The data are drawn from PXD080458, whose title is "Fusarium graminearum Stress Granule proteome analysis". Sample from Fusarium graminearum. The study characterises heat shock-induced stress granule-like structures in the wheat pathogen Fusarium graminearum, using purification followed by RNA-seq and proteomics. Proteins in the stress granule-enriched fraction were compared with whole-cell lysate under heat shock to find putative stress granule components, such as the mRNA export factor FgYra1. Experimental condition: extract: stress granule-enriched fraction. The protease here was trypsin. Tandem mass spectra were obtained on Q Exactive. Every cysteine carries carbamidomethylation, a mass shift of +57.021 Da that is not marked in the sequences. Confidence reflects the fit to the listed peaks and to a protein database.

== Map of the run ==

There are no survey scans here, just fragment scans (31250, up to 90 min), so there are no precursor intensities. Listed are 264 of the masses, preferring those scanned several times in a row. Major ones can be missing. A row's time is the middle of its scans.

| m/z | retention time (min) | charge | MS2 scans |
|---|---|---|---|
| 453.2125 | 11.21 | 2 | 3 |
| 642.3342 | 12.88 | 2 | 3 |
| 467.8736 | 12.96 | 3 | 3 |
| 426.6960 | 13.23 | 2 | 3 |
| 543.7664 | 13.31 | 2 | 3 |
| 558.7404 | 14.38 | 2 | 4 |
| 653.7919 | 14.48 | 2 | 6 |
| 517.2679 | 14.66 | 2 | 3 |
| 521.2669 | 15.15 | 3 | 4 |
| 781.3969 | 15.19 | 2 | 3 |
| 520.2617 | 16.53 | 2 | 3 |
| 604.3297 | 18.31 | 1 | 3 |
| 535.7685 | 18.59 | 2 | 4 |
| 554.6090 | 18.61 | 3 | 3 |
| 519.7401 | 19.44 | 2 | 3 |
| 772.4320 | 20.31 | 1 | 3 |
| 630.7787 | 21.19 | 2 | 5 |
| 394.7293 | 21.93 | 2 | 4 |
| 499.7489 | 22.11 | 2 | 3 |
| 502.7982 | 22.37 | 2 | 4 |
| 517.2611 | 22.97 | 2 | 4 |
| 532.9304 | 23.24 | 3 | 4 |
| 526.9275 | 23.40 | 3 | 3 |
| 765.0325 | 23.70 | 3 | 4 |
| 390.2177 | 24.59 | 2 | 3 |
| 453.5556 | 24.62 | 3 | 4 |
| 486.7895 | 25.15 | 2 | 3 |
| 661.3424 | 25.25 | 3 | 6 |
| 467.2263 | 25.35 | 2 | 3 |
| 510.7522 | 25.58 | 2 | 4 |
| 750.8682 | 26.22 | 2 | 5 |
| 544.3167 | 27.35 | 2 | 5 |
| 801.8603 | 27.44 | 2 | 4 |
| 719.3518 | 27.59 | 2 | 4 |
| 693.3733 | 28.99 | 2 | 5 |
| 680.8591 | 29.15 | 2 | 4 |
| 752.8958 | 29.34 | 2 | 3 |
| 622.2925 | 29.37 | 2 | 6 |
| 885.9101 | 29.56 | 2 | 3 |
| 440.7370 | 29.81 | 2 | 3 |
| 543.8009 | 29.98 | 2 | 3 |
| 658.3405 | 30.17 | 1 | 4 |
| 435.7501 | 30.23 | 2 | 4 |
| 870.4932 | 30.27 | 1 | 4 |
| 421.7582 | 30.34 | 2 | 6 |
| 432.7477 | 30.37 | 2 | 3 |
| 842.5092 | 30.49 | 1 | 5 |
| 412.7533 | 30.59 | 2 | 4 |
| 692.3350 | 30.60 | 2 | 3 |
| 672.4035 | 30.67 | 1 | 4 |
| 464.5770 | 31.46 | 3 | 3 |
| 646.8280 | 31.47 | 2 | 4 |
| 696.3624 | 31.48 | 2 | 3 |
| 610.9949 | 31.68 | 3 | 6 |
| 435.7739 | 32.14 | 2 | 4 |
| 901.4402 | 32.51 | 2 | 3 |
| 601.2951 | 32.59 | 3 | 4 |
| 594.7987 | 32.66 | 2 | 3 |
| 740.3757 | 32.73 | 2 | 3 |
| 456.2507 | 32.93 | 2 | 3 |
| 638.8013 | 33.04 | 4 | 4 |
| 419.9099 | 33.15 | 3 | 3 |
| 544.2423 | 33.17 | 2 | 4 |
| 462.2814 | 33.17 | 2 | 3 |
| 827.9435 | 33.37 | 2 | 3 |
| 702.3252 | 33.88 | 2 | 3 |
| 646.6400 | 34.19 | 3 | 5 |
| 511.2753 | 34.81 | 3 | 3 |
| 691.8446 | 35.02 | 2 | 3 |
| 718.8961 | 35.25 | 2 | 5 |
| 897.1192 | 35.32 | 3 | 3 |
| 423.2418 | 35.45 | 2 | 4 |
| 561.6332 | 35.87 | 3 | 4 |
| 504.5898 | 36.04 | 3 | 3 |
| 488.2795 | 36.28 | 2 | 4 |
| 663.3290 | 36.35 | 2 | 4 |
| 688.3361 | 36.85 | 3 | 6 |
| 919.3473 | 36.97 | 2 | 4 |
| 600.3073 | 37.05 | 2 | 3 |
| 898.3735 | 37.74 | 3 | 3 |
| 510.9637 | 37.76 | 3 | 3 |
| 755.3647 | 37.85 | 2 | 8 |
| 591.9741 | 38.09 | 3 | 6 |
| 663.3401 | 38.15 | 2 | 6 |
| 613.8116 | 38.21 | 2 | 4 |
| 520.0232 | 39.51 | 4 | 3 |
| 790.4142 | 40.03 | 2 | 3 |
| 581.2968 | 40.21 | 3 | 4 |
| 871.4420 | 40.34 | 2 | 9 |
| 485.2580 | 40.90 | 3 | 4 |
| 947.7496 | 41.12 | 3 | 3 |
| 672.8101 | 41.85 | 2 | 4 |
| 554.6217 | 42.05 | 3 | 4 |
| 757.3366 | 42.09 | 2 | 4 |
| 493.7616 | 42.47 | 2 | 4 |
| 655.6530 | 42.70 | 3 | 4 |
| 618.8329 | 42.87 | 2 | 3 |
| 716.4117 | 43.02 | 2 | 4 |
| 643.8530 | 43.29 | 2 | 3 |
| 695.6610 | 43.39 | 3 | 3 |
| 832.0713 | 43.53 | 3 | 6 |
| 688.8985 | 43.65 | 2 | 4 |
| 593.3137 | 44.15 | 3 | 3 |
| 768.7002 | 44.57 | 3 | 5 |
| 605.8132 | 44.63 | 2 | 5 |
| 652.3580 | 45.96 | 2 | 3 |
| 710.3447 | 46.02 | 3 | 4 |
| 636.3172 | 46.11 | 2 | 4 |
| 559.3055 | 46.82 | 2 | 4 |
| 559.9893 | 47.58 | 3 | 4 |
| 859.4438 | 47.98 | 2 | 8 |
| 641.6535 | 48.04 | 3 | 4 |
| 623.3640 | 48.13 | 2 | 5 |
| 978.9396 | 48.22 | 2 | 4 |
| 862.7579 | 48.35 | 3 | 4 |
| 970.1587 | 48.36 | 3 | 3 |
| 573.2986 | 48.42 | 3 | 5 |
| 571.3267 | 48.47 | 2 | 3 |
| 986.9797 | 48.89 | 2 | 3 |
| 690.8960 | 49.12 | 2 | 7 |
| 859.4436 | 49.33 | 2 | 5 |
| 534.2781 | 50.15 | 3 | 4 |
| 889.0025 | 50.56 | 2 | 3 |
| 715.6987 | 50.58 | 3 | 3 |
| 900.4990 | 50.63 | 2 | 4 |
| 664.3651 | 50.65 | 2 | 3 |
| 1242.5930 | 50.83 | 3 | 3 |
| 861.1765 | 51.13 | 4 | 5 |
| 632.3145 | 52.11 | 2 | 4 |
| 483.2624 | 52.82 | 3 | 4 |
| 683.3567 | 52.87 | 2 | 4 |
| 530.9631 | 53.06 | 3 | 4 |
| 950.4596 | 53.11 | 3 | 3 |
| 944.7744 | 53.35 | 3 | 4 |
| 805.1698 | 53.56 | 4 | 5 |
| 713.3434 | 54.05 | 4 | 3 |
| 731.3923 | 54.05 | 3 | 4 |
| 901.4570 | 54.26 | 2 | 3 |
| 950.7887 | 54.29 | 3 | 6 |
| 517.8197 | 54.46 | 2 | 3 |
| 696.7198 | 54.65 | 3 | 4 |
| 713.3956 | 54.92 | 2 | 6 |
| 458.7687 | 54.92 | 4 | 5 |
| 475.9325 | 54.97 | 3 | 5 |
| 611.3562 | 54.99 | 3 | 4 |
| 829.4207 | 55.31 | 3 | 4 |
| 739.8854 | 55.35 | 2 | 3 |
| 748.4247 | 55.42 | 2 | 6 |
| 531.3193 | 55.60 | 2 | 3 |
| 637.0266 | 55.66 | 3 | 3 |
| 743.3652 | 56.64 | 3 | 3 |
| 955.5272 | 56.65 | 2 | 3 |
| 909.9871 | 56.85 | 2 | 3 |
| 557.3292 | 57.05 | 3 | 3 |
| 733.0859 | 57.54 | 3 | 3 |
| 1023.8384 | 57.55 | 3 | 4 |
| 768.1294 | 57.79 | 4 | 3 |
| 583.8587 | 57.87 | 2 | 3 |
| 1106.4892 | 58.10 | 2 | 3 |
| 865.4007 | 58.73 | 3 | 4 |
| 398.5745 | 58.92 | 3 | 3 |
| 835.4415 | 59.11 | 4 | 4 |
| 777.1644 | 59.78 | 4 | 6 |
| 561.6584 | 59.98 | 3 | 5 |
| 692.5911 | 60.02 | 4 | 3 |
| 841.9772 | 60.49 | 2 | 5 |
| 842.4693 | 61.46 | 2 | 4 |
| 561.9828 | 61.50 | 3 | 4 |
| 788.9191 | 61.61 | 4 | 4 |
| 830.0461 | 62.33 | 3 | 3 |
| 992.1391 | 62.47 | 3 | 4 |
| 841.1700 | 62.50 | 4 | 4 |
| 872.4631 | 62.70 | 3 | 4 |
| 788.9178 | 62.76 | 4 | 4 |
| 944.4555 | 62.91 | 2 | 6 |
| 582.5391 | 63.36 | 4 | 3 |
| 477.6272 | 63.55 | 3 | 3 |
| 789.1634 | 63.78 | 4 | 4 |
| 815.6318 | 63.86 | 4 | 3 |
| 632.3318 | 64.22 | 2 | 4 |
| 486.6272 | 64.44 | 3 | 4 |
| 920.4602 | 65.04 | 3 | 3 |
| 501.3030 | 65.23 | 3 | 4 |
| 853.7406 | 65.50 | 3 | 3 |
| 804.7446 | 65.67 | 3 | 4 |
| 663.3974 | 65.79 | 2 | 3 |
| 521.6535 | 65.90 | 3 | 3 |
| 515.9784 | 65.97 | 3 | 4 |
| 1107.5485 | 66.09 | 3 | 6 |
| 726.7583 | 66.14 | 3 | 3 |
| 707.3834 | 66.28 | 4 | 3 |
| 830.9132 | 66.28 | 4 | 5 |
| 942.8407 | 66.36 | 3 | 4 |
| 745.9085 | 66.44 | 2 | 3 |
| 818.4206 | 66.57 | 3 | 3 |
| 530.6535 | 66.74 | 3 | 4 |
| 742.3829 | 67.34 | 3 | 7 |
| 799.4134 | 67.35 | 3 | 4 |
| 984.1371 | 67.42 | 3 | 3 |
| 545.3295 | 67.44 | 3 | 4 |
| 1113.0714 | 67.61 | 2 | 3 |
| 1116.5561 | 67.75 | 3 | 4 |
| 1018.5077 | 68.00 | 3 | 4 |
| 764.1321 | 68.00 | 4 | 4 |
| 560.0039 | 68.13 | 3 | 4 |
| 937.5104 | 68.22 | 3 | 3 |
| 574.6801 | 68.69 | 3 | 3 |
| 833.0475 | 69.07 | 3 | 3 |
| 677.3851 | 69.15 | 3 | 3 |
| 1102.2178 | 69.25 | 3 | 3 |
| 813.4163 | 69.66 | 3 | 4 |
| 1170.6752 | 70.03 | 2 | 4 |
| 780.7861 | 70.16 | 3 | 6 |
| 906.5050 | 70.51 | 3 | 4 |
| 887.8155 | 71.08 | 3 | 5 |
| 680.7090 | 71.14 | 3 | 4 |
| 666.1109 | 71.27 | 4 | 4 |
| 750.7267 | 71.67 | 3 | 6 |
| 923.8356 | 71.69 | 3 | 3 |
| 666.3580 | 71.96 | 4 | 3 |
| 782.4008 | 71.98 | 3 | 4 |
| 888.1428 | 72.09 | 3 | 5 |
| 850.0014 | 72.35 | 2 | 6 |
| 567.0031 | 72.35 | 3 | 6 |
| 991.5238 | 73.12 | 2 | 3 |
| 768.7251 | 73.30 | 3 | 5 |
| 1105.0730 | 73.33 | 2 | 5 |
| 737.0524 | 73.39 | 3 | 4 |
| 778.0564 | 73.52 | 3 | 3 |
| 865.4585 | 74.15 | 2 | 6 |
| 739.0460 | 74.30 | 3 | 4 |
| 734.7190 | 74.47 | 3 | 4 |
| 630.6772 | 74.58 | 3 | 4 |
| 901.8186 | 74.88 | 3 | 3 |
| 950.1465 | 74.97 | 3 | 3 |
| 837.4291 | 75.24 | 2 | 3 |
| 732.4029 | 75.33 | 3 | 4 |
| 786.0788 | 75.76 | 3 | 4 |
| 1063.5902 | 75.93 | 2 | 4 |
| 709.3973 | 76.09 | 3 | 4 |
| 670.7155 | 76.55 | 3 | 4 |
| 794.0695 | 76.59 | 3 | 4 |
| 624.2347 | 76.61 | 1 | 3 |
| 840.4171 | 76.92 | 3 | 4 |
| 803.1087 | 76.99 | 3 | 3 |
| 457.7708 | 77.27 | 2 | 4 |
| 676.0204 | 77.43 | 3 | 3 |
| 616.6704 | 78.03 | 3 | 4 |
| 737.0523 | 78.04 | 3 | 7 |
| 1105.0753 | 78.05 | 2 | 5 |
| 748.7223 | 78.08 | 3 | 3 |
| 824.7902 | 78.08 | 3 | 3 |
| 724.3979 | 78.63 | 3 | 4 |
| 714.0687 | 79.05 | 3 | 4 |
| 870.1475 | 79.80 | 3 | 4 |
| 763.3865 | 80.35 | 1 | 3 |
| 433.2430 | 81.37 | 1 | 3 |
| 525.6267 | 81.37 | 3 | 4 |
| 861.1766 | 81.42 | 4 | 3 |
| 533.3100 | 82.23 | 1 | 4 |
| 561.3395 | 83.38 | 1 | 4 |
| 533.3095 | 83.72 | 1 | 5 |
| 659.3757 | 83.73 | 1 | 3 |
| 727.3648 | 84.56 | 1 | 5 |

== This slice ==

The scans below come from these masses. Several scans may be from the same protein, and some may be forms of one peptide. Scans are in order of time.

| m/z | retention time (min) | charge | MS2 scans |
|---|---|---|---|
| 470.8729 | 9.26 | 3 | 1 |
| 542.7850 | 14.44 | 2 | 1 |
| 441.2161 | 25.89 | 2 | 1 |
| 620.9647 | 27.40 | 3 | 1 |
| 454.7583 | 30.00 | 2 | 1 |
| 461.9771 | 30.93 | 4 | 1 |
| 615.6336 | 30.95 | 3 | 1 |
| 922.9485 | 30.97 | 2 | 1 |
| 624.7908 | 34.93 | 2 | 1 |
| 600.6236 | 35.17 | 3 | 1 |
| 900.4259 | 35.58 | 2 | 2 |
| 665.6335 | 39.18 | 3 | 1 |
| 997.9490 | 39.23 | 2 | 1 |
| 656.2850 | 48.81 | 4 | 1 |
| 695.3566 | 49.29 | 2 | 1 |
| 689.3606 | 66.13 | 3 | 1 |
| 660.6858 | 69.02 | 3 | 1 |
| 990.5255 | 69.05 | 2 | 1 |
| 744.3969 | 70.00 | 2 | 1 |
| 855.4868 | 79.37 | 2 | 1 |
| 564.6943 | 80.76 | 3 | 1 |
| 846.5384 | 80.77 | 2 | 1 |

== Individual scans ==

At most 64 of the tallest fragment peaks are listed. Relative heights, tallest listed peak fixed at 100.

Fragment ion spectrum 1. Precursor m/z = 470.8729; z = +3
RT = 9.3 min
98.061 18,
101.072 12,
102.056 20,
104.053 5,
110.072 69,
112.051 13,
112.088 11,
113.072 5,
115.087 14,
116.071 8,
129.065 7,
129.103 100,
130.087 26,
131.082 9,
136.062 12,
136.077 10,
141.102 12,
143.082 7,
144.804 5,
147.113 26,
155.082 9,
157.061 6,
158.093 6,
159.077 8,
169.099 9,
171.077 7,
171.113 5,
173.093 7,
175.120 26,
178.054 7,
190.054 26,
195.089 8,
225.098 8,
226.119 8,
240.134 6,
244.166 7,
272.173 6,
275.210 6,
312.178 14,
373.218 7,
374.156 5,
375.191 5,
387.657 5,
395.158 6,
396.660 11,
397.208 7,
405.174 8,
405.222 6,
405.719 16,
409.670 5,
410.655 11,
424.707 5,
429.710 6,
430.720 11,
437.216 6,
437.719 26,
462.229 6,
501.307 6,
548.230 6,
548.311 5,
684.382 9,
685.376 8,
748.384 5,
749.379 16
Explained peaks: none
Interpretation: none found

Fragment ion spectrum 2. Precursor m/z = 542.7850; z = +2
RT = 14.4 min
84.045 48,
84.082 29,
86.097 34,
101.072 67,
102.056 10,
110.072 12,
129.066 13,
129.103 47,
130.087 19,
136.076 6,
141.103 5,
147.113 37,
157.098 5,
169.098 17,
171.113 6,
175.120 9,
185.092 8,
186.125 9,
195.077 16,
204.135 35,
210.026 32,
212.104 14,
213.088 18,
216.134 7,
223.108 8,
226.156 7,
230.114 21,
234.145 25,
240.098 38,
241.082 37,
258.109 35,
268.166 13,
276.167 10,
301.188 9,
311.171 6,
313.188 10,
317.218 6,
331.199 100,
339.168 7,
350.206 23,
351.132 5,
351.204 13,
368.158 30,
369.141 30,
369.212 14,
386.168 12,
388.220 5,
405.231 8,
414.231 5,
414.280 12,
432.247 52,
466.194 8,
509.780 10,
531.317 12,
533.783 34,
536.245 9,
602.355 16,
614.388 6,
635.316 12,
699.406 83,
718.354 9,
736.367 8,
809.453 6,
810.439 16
Explained peaks: y1 +K 147.113, y2 +S 234.145, y3 +P 331.199, y4 +T 432.247, y5 +V 531.317, y6 +A 602.355, y7 +P 699.406, y7^2 350.206, b2 +QE 258.109, b3 +Q 386.168, y1-H2O 129.103, y1-NH3 130.087, y2-H2O 216.134, y3-H2O 313.188, y8-H2O 809.453, y8-NH3 810.439, y8-H2O^2 405.231, b2-H2O 240.098, b2-NH3 241.082, b3-H2O 368.158, b3-NH3 369.141, b4-NH3 466.194, b5-H2O 536.245, b6-H2O 635.316, b7-H2O 736.367, a1 101.072, a2 230.114, prec-H2O^2 533.783, internal PA-CO 141.103, internal PS-CO 157.098, internal PA 169.098, internal AV 171.113, internal PS 185.092, internal PAV 268.166, internal PAVT 369.212, imm. E-H2O 84.045, imm. K-NH3 84.082, imm. E 102.056
Interpretation: QEQPAVTPSK, probability 0.99

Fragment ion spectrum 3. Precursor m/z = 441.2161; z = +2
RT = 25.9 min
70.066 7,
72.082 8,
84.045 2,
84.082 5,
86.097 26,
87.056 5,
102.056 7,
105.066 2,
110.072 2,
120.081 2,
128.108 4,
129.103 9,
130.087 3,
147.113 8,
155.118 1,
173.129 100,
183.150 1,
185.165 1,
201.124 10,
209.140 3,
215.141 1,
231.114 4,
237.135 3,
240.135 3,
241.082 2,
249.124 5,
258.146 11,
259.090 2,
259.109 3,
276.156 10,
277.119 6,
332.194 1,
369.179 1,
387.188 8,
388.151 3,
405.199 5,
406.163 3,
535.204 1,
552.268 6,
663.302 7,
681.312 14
Explained peaks: y1 +K 147.113, y2 +E 276.156, y3 +E 405.199, y4 +F 552.268, y5 +E 681.312, b2 +SI 201.124, y1-H2O 129.103, y1-NH3 130.087, y2-H2O 258.146, y3-H2O 387.188, y5-H2O 663.302, a2 173.129, internal EF-CO 249.124, internal EF-H2O 259.109, internal EF 277.119, internal EFE-H2O 388.151, internal EFE 406.163, internal EFEE 535.204, imm. E-H2O 84.045, imm. K-NH3 84.082, imm. L/I 86.097, imm. E 102.056, imm. F 120.081
Interpretation: SIEFEEK, probability 0.99

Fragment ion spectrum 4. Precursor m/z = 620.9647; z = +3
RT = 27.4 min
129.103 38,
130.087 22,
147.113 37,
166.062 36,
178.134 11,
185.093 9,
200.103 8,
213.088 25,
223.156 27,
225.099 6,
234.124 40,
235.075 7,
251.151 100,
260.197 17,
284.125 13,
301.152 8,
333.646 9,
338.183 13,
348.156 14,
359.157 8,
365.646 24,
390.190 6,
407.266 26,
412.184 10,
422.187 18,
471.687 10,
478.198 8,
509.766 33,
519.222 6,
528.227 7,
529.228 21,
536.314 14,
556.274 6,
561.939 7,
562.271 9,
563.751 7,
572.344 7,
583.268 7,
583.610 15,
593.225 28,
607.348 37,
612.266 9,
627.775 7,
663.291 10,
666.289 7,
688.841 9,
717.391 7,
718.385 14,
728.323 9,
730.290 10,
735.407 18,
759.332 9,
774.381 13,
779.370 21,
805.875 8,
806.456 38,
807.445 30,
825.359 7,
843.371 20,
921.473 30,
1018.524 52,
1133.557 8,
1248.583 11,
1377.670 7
Explained peaks: y1 +K 147.113, y2 +L 260.197, y3 +F 407.266, y4 +E 536.314, y5 +A 607.348, y6 +Q 735.407, y8 +DA 921.473, y9 +P 1018.524, y9^2 509.766, y10 +D 1133.557, y11 +D 1248.583, y12^2 +K 688.841, y14^2 +SM[Oxidation] 805.875, y15^3 +H 583.268, b2 +LH 251.151, b3 +S 338.183, b7 843.371, b7^2 422.187, b9^2 +PD 528.227, b10^2 +A 563.751, b11^2 +Q 627.775, b12^2 +A 663.291, y1-H2O 129.103, y1-NH3 130.087, y6-H2O 717.391, y6-NH3 718.385, b7-CH4SO 779.370, b7-H2O 825.359, b9-H2O^2 519.222, a2 223.156, internal DP-CO 185.093, internal AQ 200.103, internal DP 213.088, internal HS 225.099, internal SM[Oxidation] 235.075, internal PDA 284.125, internal AEF 348.156, internal KDD 359.157, internal PDAQ 412.184, internal SM[Oxidation]KD 478.198, internal PDAQAE 612.266
Interpretation: LHSM[Oxidation]KDDPDAQAEFLK, probability 0.99

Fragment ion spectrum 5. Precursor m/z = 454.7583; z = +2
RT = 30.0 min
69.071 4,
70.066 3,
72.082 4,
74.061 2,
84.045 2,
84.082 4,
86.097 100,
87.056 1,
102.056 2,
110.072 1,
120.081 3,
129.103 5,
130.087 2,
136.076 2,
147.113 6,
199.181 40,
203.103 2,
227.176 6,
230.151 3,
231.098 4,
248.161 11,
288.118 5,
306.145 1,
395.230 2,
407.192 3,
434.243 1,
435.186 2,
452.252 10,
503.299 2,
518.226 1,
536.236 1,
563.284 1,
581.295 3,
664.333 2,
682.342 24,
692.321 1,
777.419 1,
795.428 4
Explained peaks: y1 +K 147.113, y2 +T 248.161, y3 +F 395.230, y4 +G 452.252, y5 +E 581.295, y6 +T 682.342, y7 +I 795.428, b2 +II 227.176, y1-H2O 129.103, y1-NH3 130.087, y2-H2O 230.151, y4-H2O 434.243, y5-H2O 563.284, y6-H2O 664.333, y7-H2O 777.419, a2 199.181, internal TE-CO 203.103, internal TE 231.098, internal TEG 288.118, internal GFT 306.145, internal TEGF 435.186, imm. T 74.061, imm. E-H2O 84.045, imm. K-NH3 84.082, imm. L/I 86.097, imm. E 102.056, imm. F 120.081
Interpretation: IITEGFTK, probability 0.99

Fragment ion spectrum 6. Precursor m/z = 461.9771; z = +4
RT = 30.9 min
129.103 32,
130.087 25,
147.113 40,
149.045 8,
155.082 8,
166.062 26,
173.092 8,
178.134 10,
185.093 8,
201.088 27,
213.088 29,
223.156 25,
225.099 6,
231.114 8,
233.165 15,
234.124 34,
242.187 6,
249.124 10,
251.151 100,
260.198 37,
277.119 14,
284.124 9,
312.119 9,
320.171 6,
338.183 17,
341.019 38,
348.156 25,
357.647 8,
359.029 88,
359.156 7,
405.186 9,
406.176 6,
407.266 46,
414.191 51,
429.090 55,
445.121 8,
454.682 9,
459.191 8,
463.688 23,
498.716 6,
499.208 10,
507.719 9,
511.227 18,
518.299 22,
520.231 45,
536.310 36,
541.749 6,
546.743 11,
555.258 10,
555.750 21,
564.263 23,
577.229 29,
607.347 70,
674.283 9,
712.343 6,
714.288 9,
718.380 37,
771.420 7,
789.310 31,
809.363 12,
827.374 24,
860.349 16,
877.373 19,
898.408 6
Against scan 4, this peptide measures about 15.99 Da lighter. The peaks in common include that scan's b2, b3, y1, y2, y3, y4 and y5. Moved by the same mass, divided by the ion's charge: that scan's b7 to 827.374, b7^2 to 414.191, b9^2 to 520.231, b10^2 to 555.750.
Explained peaks: y1 +K 147.113, y2 +L 260.198, y3 +F 407.266, y4 +E 536.310, y5 +A 607.347, b2 +LH 251.151, b3 +S 338.183, b6 +MKD 712.343, b7 +D 827.374, b7^2 414.191, b9^2 +PD 520.231, b10^2 +A 555.750, y1-H2O 129.103, y1-NH3 130.087, y2-H2O 242.187, y4-H2O 518.299, y6-NH3 718.380, b3-H2O 320.171, b7-H2O 809.363, b7-H2O^2 405.186, b9-H2O^2 511.227, b10-H2O^2 546.743, a2 223.156, internal AE-CO 173.092, internal DP-CO 185.093, internal AE 201.088, internal DP 213.088, internal HS 225.099, internal EF-CO 249.124, internal EF 277.119, internal PDA 284.124, internal AEF 348.156, internal KDD 359.156
Interpretation: LHSMKDDPDAQAEFLK, probability 0.99

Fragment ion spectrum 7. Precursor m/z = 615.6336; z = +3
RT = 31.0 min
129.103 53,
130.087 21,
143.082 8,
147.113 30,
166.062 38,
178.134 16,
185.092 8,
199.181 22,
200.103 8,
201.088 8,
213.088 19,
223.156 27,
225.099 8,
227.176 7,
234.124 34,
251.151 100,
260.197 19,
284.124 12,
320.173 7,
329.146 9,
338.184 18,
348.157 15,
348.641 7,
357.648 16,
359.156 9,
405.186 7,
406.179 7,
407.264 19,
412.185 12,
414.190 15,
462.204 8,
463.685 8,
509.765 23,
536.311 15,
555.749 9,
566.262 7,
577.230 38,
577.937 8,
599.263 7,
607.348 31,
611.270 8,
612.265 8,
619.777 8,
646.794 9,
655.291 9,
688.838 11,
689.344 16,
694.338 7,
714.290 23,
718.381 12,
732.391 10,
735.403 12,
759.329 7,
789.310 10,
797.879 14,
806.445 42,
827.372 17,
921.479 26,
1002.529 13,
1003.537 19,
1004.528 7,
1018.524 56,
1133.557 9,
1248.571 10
Same neutral mass as scan 6, at another charge and at about the same time. Shared peaks include scan 6's b7, b7^2, b10^2, y1, y2, y3, y4 and y5.
Explained peaks: y1 +K 147.113, y2 +L 260.197, y3 +F 407.264, y4 +E 536.311, y5 +A 607.348, y6 +Q 735.403, y7 +A 806.445, y8 +D 921.479, y9 +P 1018.524, y9^2 509.765, y10 +D 1133.557, y11 +D 1248.571, y12^2 +K 688.838, y14^2 +SM 797.879, y15^3 +H 577.937, b2 +LH 251.151, b3 +S 338.184, b7 827.372, b7^2 414.190, b10^2 +PDA 555.749, b11^2 +Q 619.777, b12^2 +A 655.291, y1-H2O 129.103, y1-NH3 130.087, y6-NH3 718.381, b3-H2O 320.173, b6-H2O 694.338, b7-H2O^2 405.186, b11-NH3^2 611.270, a2 223.156, internal DP-CO 185.092, internal AQ 200.103, internal AE 201.088, internal DP 213.088, internal HS 225.099, internal PDA 284.124, internal QAE 329.146, internal AEF 348.157, internal KDD 359.156, internal PDAQ 412.185, internal SMKD 462.204, internal PDAQAE 612.265, y12^2+i 689.344
Interpretation: LHSMKDDPDAQAEFLK, probability 0.99

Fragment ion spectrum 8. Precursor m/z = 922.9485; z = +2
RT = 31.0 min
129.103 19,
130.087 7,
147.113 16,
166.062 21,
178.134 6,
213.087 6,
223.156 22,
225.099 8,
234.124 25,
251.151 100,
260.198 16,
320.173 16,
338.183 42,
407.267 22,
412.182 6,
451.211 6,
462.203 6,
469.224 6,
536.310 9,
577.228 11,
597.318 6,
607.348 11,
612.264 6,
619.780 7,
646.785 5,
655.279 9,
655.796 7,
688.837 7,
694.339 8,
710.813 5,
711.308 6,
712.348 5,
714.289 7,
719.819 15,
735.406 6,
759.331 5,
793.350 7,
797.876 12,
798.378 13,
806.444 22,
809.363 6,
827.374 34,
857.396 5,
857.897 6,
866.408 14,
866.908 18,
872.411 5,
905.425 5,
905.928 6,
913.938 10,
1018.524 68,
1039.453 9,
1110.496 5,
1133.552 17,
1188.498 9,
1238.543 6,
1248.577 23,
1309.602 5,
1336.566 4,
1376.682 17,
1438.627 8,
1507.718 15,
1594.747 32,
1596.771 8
The same neutral mass as scan 6, in a different charge state and at about the same time. Recurring here: scan 6's b3, b6, b7, y1, y2, y3, y4 and y5.
Explained peaks: y1 +K 147.113, y2 +L 260.198, y3 +F 407.267, y4 +E 536.310, y5 +A 607.348, y6 +Q 735.406, y7 +A 806.444, y9 +PD 1018.524, y10 +D 1133.552, y11 +D 1248.577, y12 +K 1376.682, y12^2 688.837, y13 +M 1507.718, y14 +S 1594.747, y14^2 797.876, y15^2 +H 866.408, b2 +LH 251.151, b3 +S 338.183, b4 +M 469.224, b5 +K 597.318, b6 +D 712.348, b7 +D 827.374, b9 +PD 1039.453, b10 +A 1110.496, b11 +Q 1238.543, b11^2 619.780, b13 +AE 1438.627, b13^2 719.819, b14^2 +F 793.350, y1-H2O 129.103, y1-NH3 130.087, y15-H2O^2 857.396, y15-NH3^2 857.897, b3-H2O 320.173, b4-H2O 451.211, b6-H2O 694.339, b7-H2O 809.363, b12-NH3^2 646.785, b13-H2O^2 710.813, b13-NH3^2 711.308, a2 223.156, prec-H2O^2 913.938, internal DP 213.087, internal HS 225.099, internal PDAQ 412.182, internal SMKD 462.203, internal PDAQAE 612.264, y14^2+i 798.378, y15^2+i 866.908
Interpretation: LHSMKDDPDAQAEFLK, probability 0.99

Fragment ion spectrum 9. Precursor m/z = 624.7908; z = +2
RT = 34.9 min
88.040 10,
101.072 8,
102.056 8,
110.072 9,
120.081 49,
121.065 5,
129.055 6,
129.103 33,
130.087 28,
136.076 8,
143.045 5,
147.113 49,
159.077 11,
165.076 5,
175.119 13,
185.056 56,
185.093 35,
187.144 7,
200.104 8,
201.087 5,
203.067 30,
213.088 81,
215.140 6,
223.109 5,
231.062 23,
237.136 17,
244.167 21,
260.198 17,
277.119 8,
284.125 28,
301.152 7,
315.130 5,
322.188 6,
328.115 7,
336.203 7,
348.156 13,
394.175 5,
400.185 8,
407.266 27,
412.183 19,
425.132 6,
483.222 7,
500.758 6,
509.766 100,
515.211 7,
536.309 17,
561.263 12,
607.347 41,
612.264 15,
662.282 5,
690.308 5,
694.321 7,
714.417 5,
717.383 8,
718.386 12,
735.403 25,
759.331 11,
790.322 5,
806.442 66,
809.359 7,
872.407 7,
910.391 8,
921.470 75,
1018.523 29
Compared with scan 7, this peptide measures about 596.31 Da lighter. Recurring here: that scan's y3, y4, y5, y6, y7, y8, y9 and y9^2. Moved by the same mass: that scan's b7 to 231.062 (b2 here).
Explained peaks: y1 +K 147.113, y2 +L 260.198, y3 +F 407.266, y4 +E 536.309, y5 +A 607.347, y6 +Q 735.403, y7 +A 806.442, y8 +D 921.470, y9 +P 1018.523, y9^2 509.766, b2 +DD 231.062, b3 +P 328.115, y1-H2O 129.103, y1-NH3 130.087, y9-H2O^2 500.758, b4-H2O 425.132, a1 88.040, a2 203.067, internal DP-CO 185.093, internal AQ 200.104, internal AE 201.087, internal DP 213.088, internal EF 277.119, internal PDA 284.125, internal DAQ 315.130, internal AEF 348.156, internal AQAE 400.185, internal PDAQ 412.183, internal PDAQA 483.222, internal PDAQAE 612.264, imm. Q 101.072, imm. E 102.056, imm. F 120.081
Interpretation: DDPDAQAEFLK, probability 0.99

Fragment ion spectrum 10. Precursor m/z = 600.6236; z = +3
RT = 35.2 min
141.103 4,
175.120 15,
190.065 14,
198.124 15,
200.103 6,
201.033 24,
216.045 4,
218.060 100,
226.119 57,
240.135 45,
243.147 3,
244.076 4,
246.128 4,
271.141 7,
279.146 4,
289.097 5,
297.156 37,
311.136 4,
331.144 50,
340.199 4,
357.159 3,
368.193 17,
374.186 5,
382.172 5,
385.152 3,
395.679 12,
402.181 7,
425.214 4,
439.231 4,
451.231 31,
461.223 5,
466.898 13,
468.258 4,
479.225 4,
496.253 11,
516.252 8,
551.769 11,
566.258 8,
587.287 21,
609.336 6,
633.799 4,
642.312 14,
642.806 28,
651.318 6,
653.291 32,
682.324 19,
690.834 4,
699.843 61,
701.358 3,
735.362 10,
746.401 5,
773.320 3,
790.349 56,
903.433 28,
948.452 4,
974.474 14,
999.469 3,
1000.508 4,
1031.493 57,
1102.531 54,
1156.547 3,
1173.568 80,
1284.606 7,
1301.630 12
Explained peaks: y1 +R 175.120, y3 +FE 451.231, y3^2 226.119, y4 +D 566.258, y5 +S 653.291, y6 +H 790.349, y6^2 395.679, y7 +I 903.433, y8 +A 974.474, y9 +G 1031.493, y9^2 516.252, y10 +A 1102.531, y10^2 551.769, y11 +A 1173.568, y11^2 587.287, y12 +Q 1301.630, y12^2 651.318, y13^2 +P 699.843, y14^2 +A 735.362, b2 +GC 218.060, b3 +L 331.144, b4 +A 402.181, y6-NH3 773.320, y8-NH3^2 479.225, y11-NH3 1156.547, y12-NH3 1284.606, y12-H2O^2 642.312, y12-NH3^2 642.806, y13-H2O^2 690.834, a2 190.065, a4 374.186, internal QA 200.103, internal QAA 271.141, internal APQ 297.156, internal APQA 368.193, internal PQAAG 425.214, internal PQAAGA 496.253
Interpretation: GCLAPQAAGAIHSDFER, probability 0.99

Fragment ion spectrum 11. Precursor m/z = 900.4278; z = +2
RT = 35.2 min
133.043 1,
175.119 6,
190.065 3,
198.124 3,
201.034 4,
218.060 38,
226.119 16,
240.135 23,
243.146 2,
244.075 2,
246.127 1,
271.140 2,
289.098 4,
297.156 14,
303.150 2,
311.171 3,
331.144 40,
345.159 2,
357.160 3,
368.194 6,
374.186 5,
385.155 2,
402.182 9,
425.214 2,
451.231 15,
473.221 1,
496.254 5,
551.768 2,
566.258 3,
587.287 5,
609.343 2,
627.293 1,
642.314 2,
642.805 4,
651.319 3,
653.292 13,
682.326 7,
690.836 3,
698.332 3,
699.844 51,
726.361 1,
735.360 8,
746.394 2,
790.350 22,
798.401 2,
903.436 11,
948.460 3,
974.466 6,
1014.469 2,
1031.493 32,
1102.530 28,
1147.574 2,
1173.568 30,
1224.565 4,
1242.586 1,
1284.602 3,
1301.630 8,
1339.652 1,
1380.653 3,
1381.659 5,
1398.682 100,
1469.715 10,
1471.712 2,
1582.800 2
The same neutral mass as scan 10, in a different charge state and at about the same time. Recurring here: that scan's y10, y10^2, y11, y11^2, y12, y12^2, y13^2 and y14^2.
Explained peaks: y1 +R 175.119, y3 +FE 451.231, y4 +D 566.258, y5 +S 653.292, y6 +H 790.350, y7 +I 903.436, y8 +A 974.466, y9 +G 1031.493, y10 +A 1102.530, y10^2 551.768, y11 +A 1173.568, y11^2 587.287, y12 +Q 1301.630, y12^2 651.319, y13 +P 1398.682, y13^2 699.844, y14 +A 1469.715, y14^2 735.360, y15 +L 1582.800, b2 +GC 218.060, b3 +L 331.144, b4 +A 402.182, b6 +PQ 627.293, b7 +A 698.332, b12 1147.574, y9-NH3 1014.469, y12-NH3 1284.602, y12-H2O^2 642.314, y12-NH3^2 642.805, y13-NH3 1381.659, y13-H2O^2 690.836, y14-H2O^2 726.361, a2 190.065, a3 303.150, a4 374.186, internal PQ-CO 198.124, internal PQ 226.119, internal QAA 271.140, internal APQ 297.156, internal CLA 345.159, internal APQA 368.194, internal PQAAG 425.214, internal PQAAGA 496.254, imm. C(cam) 133.043
Interpretation: GCLAPQAAGAIHSDFER, probability 0.99

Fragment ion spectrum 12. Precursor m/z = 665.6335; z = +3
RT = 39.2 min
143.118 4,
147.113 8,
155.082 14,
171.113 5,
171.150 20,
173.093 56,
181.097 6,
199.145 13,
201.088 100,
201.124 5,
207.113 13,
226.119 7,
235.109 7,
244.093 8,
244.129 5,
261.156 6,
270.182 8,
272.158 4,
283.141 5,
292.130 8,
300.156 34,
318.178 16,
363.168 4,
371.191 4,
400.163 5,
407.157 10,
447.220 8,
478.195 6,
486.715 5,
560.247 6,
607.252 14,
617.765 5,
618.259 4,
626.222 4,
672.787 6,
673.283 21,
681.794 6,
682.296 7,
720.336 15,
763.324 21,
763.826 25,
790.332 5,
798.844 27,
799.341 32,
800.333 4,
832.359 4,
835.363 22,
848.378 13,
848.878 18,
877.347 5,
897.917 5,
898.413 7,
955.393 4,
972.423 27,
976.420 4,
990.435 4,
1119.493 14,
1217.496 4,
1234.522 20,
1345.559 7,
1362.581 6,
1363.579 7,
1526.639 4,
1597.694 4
Explained peaks: y1 +K 147.113, y2 +N 261.156, y3 +G 318.178, y4 +E 447.220, y5 +C 607.252, y6 +L 720.336, y7 +D 835.363, y8 +H 972.423, y8^2 486.715, y9 +F 1119.493, y9^2 560.247, y10 +D 1234.522, y10^2 617.765, y11 +Q 1362.581, y11^2 681.794, y12^2 +Y 763.324, y13^2 +A 798.844, y14^2 +V 848.378, y15^2 +V 897.917, b2 +AE 201.088, b3 +V 300.156, y2-NH3 244.129, y8-NH3 955.393, y10-NH3 1217.496, y11-NH3 1345.559, y11-H2O^2 672.787, y11-NH3^2 673.283, y13-NH3^2 790.332, a2 173.093, a3 272.158, internal VA-CO 143.118, internal VA 171.113, internal VV-CO 171.150, internal VV 199.145, internal AY-CO 207.113, internal AY 235.109, internal QD 244.093, internal VVA 270.182, internal YQ 292.130, internal AYQ 363.168, internal DFH 400.163, internal YQD 407.157, internal AYQD 478.195, y11^2+i 682.296, y12^2+i 763.826, y13^2+i 799.341, y14^2+i 848.878, y15^2+i 898.413, y11+i 1363.579
Interpretation: AEVVAYQDFHDLCEGNK, probability 0.99

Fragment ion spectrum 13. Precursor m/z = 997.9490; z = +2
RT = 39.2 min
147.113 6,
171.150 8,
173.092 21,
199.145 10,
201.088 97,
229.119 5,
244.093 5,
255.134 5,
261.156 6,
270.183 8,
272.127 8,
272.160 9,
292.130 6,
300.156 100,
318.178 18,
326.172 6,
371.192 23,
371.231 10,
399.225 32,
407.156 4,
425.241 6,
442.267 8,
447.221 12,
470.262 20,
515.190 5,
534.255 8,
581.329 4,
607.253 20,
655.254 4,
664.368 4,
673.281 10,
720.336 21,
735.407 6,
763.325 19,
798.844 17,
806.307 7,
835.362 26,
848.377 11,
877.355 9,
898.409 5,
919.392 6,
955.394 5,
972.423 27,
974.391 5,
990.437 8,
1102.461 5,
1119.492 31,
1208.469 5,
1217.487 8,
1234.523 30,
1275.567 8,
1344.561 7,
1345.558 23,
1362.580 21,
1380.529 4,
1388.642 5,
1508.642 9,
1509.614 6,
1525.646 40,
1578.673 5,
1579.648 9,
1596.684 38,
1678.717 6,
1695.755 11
The same neutral mass as scan 12, in a different charge state and at about the same time. Shared peaks include scan 12's y7, y8, y9, y10, y11, y12^2, y13^2 and y14^2.
Explained peaks: y1 +K 147.113, y2 +N 261.156, y3 +G 318.178, y4 +E 447.221, y5 +C 607.253, y6 +L 720.336, y7 +D 835.362, y8 +H 972.423, y9 +F 1119.492, y10 +D 1234.523, y11 +Q 1362.580, y12 +Y 1525.646, y12^2 763.325, y13 +A 1596.684, y13^2 798.844, y14 +V 1695.755, y14^2 848.377, b2 +AE 201.088, b3 +V 300.156, b4 +V 399.225, b5 +A 470.262, b11 1275.567, b12 +L 1388.642, y8-NH3 955.394, y9-NH3 1102.461, y10-NH3 1217.487, y11-H2O 1344.561, y11-NH3 1345.558, y11-NH3^2 673.281, y13-H2O 1578.673, y13-NH3 1579.648, y14-NH3 1678.717, a2 173.092, a3 272.160, a4 371.231, a5 442.267, internal VV-CO 171.150, internal VV 199.145, internal EV 229.119, internal QD 244.093, internal VVA 270.183, internal YQ 292.130, internal YQD 407.156, internal DFHD 515.190
Interpretation: AEVVAYQDFHDLCEGNK, probability 0.99

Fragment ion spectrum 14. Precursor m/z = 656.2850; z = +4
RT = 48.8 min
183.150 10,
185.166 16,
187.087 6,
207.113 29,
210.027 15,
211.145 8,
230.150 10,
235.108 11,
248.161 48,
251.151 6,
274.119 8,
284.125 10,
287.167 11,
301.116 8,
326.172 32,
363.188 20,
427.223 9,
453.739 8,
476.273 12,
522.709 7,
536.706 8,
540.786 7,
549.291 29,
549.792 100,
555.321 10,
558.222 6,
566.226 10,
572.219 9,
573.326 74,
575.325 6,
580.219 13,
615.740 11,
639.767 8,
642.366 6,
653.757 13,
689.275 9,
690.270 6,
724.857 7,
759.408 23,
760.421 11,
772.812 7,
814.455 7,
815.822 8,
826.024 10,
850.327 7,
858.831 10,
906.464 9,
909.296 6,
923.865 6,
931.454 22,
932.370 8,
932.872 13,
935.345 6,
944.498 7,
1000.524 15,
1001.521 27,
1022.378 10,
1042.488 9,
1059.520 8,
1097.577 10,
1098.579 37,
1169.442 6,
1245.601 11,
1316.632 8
Explained peaks: none
Interpretation: not identified

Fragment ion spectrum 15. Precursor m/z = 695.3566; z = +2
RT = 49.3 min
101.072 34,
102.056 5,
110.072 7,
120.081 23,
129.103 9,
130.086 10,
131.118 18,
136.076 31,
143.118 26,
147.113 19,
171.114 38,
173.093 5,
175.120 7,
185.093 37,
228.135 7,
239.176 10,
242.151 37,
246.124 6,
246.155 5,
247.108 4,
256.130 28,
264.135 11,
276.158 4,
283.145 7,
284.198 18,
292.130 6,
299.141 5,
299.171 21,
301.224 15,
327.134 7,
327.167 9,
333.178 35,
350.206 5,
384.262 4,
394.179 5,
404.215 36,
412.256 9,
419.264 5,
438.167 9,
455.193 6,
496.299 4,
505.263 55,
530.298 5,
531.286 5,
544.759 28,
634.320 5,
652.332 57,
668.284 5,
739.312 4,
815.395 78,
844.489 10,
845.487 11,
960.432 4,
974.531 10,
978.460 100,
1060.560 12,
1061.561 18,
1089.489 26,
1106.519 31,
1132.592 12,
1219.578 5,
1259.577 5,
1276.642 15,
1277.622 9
Explained peaks: y1 +K 147.113, y2 +E 276.158, y3 +G 333.178, y4 +A 404.215, y5 +T 505.263, y6 +F 652.332, y7 +Y 815.395, y8 +Y 978.460, y9 +Q 1106.519, b2 +LG 171.114, b3 +L 284.198, b4 +Q 412.256, y1-H2O 129.103, y1-NH3 130.086, y6-H2O 634.320, y9-NH3 1089.489, y9-H2O^2 544.759, a2 143.118, a4 384.262, internal TA 173.093, internal LQ 242.151, internal QY-CO 264.135, internal QY 292.130, internal YY-CO 299.141, internal GLQ 299.171, internal YY 327.134, internal QYY 455.193, imm. Q 101.072, imm. E 102.056, imm. F 120.081, imm. Y 136.076
Interpretation: LGLQYYFTAGEK, probability 0.99

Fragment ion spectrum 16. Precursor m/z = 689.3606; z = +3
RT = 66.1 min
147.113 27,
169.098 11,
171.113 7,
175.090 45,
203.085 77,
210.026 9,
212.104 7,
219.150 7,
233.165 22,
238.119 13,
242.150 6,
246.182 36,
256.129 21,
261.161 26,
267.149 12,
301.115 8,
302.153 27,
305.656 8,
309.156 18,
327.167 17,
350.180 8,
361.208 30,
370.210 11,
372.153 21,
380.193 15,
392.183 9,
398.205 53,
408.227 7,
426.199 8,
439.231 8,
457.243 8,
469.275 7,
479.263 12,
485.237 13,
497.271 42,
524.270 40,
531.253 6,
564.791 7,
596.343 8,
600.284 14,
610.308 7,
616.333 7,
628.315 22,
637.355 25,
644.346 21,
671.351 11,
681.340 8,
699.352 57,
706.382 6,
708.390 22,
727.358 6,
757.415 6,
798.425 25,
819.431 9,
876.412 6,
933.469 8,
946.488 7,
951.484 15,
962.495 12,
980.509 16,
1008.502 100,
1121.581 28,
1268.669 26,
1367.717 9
Explained peaks: none
Interpretation: no confident match

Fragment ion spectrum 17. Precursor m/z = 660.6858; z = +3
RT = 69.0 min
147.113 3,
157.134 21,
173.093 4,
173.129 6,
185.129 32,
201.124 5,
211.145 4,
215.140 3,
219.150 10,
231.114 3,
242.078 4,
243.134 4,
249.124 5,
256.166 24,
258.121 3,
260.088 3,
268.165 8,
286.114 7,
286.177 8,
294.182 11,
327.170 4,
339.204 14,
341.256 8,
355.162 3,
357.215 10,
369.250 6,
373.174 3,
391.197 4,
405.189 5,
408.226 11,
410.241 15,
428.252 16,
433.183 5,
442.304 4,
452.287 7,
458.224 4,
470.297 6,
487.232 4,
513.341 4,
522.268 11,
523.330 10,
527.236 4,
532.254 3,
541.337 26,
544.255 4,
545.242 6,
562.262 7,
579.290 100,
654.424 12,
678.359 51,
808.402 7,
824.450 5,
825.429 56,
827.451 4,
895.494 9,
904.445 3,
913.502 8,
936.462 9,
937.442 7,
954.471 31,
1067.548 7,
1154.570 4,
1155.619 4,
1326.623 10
Explained peaks: y1 +K 147.113, y2 +F 294.182, y3 +N 408.226, y4 +N 522.268, y5 +G 579.290, y6 +V 678.359, y7 +F 825.429, y8 +E 954.471, y9 +L 1067.548, y12 +GDS 1326.623, b2 +LA 185.129, b3 +A 256.166, b4 +I 369.250, b5 +T 470.297, b6 +A 541.337, b7 +L 654.424, b10 +GDS 913.502, b12 +LE 1155.619, y3-NH3 391.197, y5-NH3 562.262, y7-NH3 808.402, y8-H2O 936.462, y8-NH3 937.442, b5-H2O 452.287, b6-H2O 523.330, b10-H2O 895.494, a2 157.134, a4 341.256, a5 442.304, a6 513.341, internal TA 173.093, internal SL-CO 173.129, internal SL 201.124, internal IT 215.140, internal GDS-H2O 242.078, internal LE 243.134, internal GDS 260.088, internal AIT-H2O 268.165, internal GNN 286.114, internal AIT 286.177, internal AAIT 357.215, internal LGDS 373.174, internal GNNF 433.183
Interpretation: LAAITALGDSLEFVGNNFK, probability 0.99

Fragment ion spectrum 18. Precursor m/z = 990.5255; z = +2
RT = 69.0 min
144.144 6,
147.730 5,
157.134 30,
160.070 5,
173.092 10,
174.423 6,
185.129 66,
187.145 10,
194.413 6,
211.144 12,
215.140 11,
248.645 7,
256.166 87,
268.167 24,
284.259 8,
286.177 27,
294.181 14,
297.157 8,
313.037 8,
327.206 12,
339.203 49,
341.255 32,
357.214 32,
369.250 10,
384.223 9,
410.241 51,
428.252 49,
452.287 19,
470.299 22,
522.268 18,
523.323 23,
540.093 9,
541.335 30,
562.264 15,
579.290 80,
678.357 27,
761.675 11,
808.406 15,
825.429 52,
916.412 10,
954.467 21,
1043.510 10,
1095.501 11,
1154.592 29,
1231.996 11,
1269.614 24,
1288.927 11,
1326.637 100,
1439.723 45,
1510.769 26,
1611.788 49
The same neutral mass as scan 17, in a different charge state and at about the same time. The peaks in common include scan 17's b6, y2, y4, y5, y6, y7, y8 and y12.
Explained peaks: y2 +FK 294.181, y4 +NN 522.268, y5 +G 579.290, y6 +V 678.357, y7 +F 825.429, y8 +E 954.467, y10 +SL 1154.592, y11 +D 1269.614, y12 +G 1326.637, y13 +L 1439.723, y14 +A 1510.769, y15 +T 1611.788, b2 +LA 185.129, b3 +A 256.166, b4 +I 369.250, b5 +T 470.299, b6 +A 541.335, y5-NH3 562.264, y7-NH3 808.406, b5-H2O 452.287, b6-H2O 523.323, a2 157.134, a4 341.255, internal TA 173.092, internal IT-CO 187.145, internal IT 215.140, internal AIT-H2O 268.167, internal AIT 286.177, internal AAIT 357.214
Interpretation: LAAITALGDSLEFVGNNFK, probability 0.99

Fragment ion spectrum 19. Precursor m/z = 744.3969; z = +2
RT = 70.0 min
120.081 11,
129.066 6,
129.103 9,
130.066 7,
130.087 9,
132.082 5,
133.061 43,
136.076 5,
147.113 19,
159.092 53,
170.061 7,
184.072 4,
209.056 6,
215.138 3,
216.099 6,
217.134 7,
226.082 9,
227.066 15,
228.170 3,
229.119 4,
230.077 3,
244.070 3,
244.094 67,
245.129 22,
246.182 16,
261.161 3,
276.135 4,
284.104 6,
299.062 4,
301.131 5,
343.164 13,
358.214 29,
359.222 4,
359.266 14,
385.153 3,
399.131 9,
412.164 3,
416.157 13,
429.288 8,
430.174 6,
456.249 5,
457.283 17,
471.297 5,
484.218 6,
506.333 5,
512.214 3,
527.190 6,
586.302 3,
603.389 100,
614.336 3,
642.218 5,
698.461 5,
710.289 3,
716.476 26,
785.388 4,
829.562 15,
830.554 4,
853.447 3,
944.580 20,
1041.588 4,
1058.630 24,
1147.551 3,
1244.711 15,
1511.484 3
Explained peaks: y1 +K 147.113, y2 +V 246.182, y3 +L 359.266, y4 +F 506.333, y5 +P 603.389, y6 +L 716.476, y7 +L 829.562, y8 +D 944.580, y9 +N 1058.630, y10 +W 1244.711, b2 +DQ 244.094, b3 +W 430.174, y1-H2O 129.103, y1-NH3 130.087, y2-H2O 228.170, b2-H2O 226.082, b2-NH3 227.066, b3-H2O 412.164, b4-NH3 527.190, b5-NH3 642.218, a2 216.099, internal PF-CO 217.134, internal DL 229.119, internal ND 230.077, internal PF 245.129, internal FL 261.161, internal WN 301.131, internal NDL 343.164, internal LPF 358.214, internal WND 416.157, internal NDLL 456.249, internal PFLV 457.283, internal LLPF 471.297, imm. F 120.081, imm. W 159.092
Interpretation: DQWNDLLPFLVK, probability 0.99

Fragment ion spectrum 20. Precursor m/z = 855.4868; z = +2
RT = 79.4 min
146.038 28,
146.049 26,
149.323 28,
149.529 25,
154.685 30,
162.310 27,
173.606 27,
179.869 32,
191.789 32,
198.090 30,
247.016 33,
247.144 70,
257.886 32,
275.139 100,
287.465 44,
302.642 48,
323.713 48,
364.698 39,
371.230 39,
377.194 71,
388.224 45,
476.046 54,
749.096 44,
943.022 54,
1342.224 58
Explained peaks: none
Interpretation: unknown

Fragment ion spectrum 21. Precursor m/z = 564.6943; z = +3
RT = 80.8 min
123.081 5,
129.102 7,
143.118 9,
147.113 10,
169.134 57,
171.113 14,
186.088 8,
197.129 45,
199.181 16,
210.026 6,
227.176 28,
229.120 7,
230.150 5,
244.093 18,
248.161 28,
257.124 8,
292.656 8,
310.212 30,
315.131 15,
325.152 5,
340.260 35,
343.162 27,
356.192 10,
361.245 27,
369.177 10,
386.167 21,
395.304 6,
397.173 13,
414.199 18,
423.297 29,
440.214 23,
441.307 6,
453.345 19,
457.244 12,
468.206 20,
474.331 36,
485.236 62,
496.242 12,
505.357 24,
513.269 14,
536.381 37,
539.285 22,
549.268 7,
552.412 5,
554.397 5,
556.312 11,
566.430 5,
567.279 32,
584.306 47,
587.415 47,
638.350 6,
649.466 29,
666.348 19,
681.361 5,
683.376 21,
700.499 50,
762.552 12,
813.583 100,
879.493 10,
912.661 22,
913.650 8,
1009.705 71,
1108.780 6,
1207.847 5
Explained peaks: y1 +K 147.113, y2 +T 248.161, y3 +L 361.245, y4 +L 474.331, y5 +L 587.415, y6 +L 700.499, y7 +L 813.583, y8 +V 912.661, y9 +P 1009.705, y9^2 505.357, y10 +V 1108.780, y11 +V 1207.847, b2 +VA 171.113, b4 +AN 356.192, b5 +E 485.236, b6 +V 584.306, b7 +V 683.376, b9 +PV 879.493, y1-H2O 129.102, y2-H2O 230.150, b5-NH3 468.206, b6-NH3 567.279, b7-NH3 666.348, a2 143.118, a5 457.244, a6 556.312, internal VP-CO 169.134, internal AN 186.088, internal VP 197.129, internal LL-CO 199.181, internal LL 227.176, internal EV 229.120, internal NE 244.093, internal AAN 257.124, internal PVL 310.212, internal ANE 315.131, internal NEV-H2O 325.152, internal LLL 340.260, internal NEV 343.162, internal AANE 386.167, internal ANEV 414.199, internal PVLL 423.297, internal LLLT 441.307, internal LLLL 453.345, internal PVLLL 536.381, internal PVLLLL 649.466
Interpretation: VAANEVVPVLLLLLTK, probability 0.99

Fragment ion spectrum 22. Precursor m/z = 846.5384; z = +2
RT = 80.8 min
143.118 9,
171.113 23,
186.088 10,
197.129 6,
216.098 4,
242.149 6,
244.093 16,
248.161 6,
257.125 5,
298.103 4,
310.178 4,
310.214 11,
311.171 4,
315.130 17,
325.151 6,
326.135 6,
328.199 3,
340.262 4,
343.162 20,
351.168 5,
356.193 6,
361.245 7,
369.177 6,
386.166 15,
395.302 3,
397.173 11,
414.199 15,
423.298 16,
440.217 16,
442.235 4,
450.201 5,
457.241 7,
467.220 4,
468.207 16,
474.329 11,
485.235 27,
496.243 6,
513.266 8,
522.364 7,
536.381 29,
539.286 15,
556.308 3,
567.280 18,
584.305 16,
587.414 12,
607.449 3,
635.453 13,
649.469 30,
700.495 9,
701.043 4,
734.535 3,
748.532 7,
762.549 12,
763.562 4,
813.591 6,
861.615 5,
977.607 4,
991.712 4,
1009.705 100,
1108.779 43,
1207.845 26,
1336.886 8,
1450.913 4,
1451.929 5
Same neutral mass as scan 21, at another charge and at about the same time. The peaks in common include scan 21's y3, y4, y5, y6, y7, y9, y10 and y11.
Explained peaks: y2 +TK 248.161, y3 +L 361.245, y4 +L 474.329, y5 +L 587.414, y6 +L 700.495, y7 +L 813.591, y9 +PV 1009.705, y10 +V 1108.779, y11 +V 1207.845, y12 +E 1336.886, y13 +N 1450.913, b2 +VA 171.113, b3 +A 242.149, b4 +N 356.193, b5 +E 485.235, b6 +V 584.305, b5-H2O 467.220, b5-NH3 468.207, b6-NH3 567.280, a2 143.118, a4 328.199, a5 457.241, a6 556.308, internal AN 186.088, internal VP 197.129, internal NE-CO 216.098, internal NE 244.093, internal AAN 257.125, internal PVL 310.214, internal ANE 315.130, internal NEV-H2O 325.151, internal LLL 340.262, internal NEV 343.162, internal AANE 386.166, internal ANEV 414.199, internal PVLL 423.298, internal PVLLL 536.381, internal PVLLLL 649.469
Interpretation: VAANEVVPVLLLLLTK, probability 0.99

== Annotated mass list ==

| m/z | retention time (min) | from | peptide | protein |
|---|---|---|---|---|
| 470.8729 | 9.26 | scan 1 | not assigned | - |
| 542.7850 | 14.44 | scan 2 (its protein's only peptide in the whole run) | QEQPAVTPSK | DASH complex subunit DAM1 (A0A2H3GSI3) (rests on one peptide) |
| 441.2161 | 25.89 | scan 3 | SIEFEEK | Obg-like ATPase 1 (A0A2H3GIU2) |
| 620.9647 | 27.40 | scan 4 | LHSM[Oxidation]KDDPDAQAEFLK | Obg-like ATPase 1 (A0A2H3GIU2) |
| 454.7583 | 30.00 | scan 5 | IITEGFTK | Obg-like ATPase 1 (A0A2H3GIU2) |
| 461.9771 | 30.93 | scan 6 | LHSMKDDPDAQAEFLK | Obg-like ATPase 1 (A0A2H3GIU2) |
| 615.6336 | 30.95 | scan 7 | LHSMKDDPDAQAEFLK | Obg-like ATPase 1 (A0A2H3GIU2) |
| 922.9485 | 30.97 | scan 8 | LHSMKDDPDAQAEFLK | Obg-like ATPase 1 (A0A2H3GIU2) |
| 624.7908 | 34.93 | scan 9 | DDPDAQAEFLK | Obg-like ATPase 1 (A0A2H3GIU2) |
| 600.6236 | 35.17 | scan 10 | GCLAPQAAGAIHSDFER | Obg-like ATPase 1 (A0A2H3GIU2) |
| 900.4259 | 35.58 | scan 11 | GCLAPQAAGAIHSDFER | Obg-like ATPase 1 (A0A2H3GIU2) |
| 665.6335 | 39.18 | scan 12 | AEVVAYQDFHDLCEGNK | Obg-like ATPase 1 (A0A2H3GIU2) |
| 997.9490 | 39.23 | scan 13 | AEVVAYQDFHDLCEGNK | Obg-like ATPase 1 (A0A2H3GIU2) |
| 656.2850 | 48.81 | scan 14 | not assigned | - |
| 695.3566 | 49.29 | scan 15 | LGLQYYFTAGEK | Obg-like ATPase 1 (A0A2H3GIU2) |
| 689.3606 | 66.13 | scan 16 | not assigned | - |
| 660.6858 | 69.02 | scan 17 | LAAITALGDSLEFVGNNFK | Importin-95 (A0A2H3G6L4) |
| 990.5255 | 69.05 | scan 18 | LAAITALGDSLEFVGNNFK | Importin-95 (A0A2H3G6L4) |
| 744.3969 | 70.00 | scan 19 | DQWNDLLPFLVK | Importin-95 (A0A2H3G6L4) |
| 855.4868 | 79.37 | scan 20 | not assigned | - |
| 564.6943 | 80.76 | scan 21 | VAANEVVPVLLLLLTK | Importin-95 (A0A2H3G6L4) |
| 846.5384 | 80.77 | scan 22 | VAANEVVPVLLLLLTK | Importin-95 (A0A2H3G6L4) |

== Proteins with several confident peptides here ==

- Scans 3, 4, 5, 6, 7, 8, 9, 10, 11, 12, 13 and 15: 7 peptides of Obg-like ATPase 1 (FUG_LOCUS452761, A0A2H3GIU2, Gibberella zeae). These scans cover residues 266-288, 299-318, 328-344 and 349-365 of its 401 residues.
- Scans 17, 18, 19, 21 and 22: 3 peptides of Importin-95 (FUG_LOCUS392023, A0A2H3G6L4, Gibberella zeae). These scans cover residues 129-140, 198-216 and 321-336 of its 875 residues.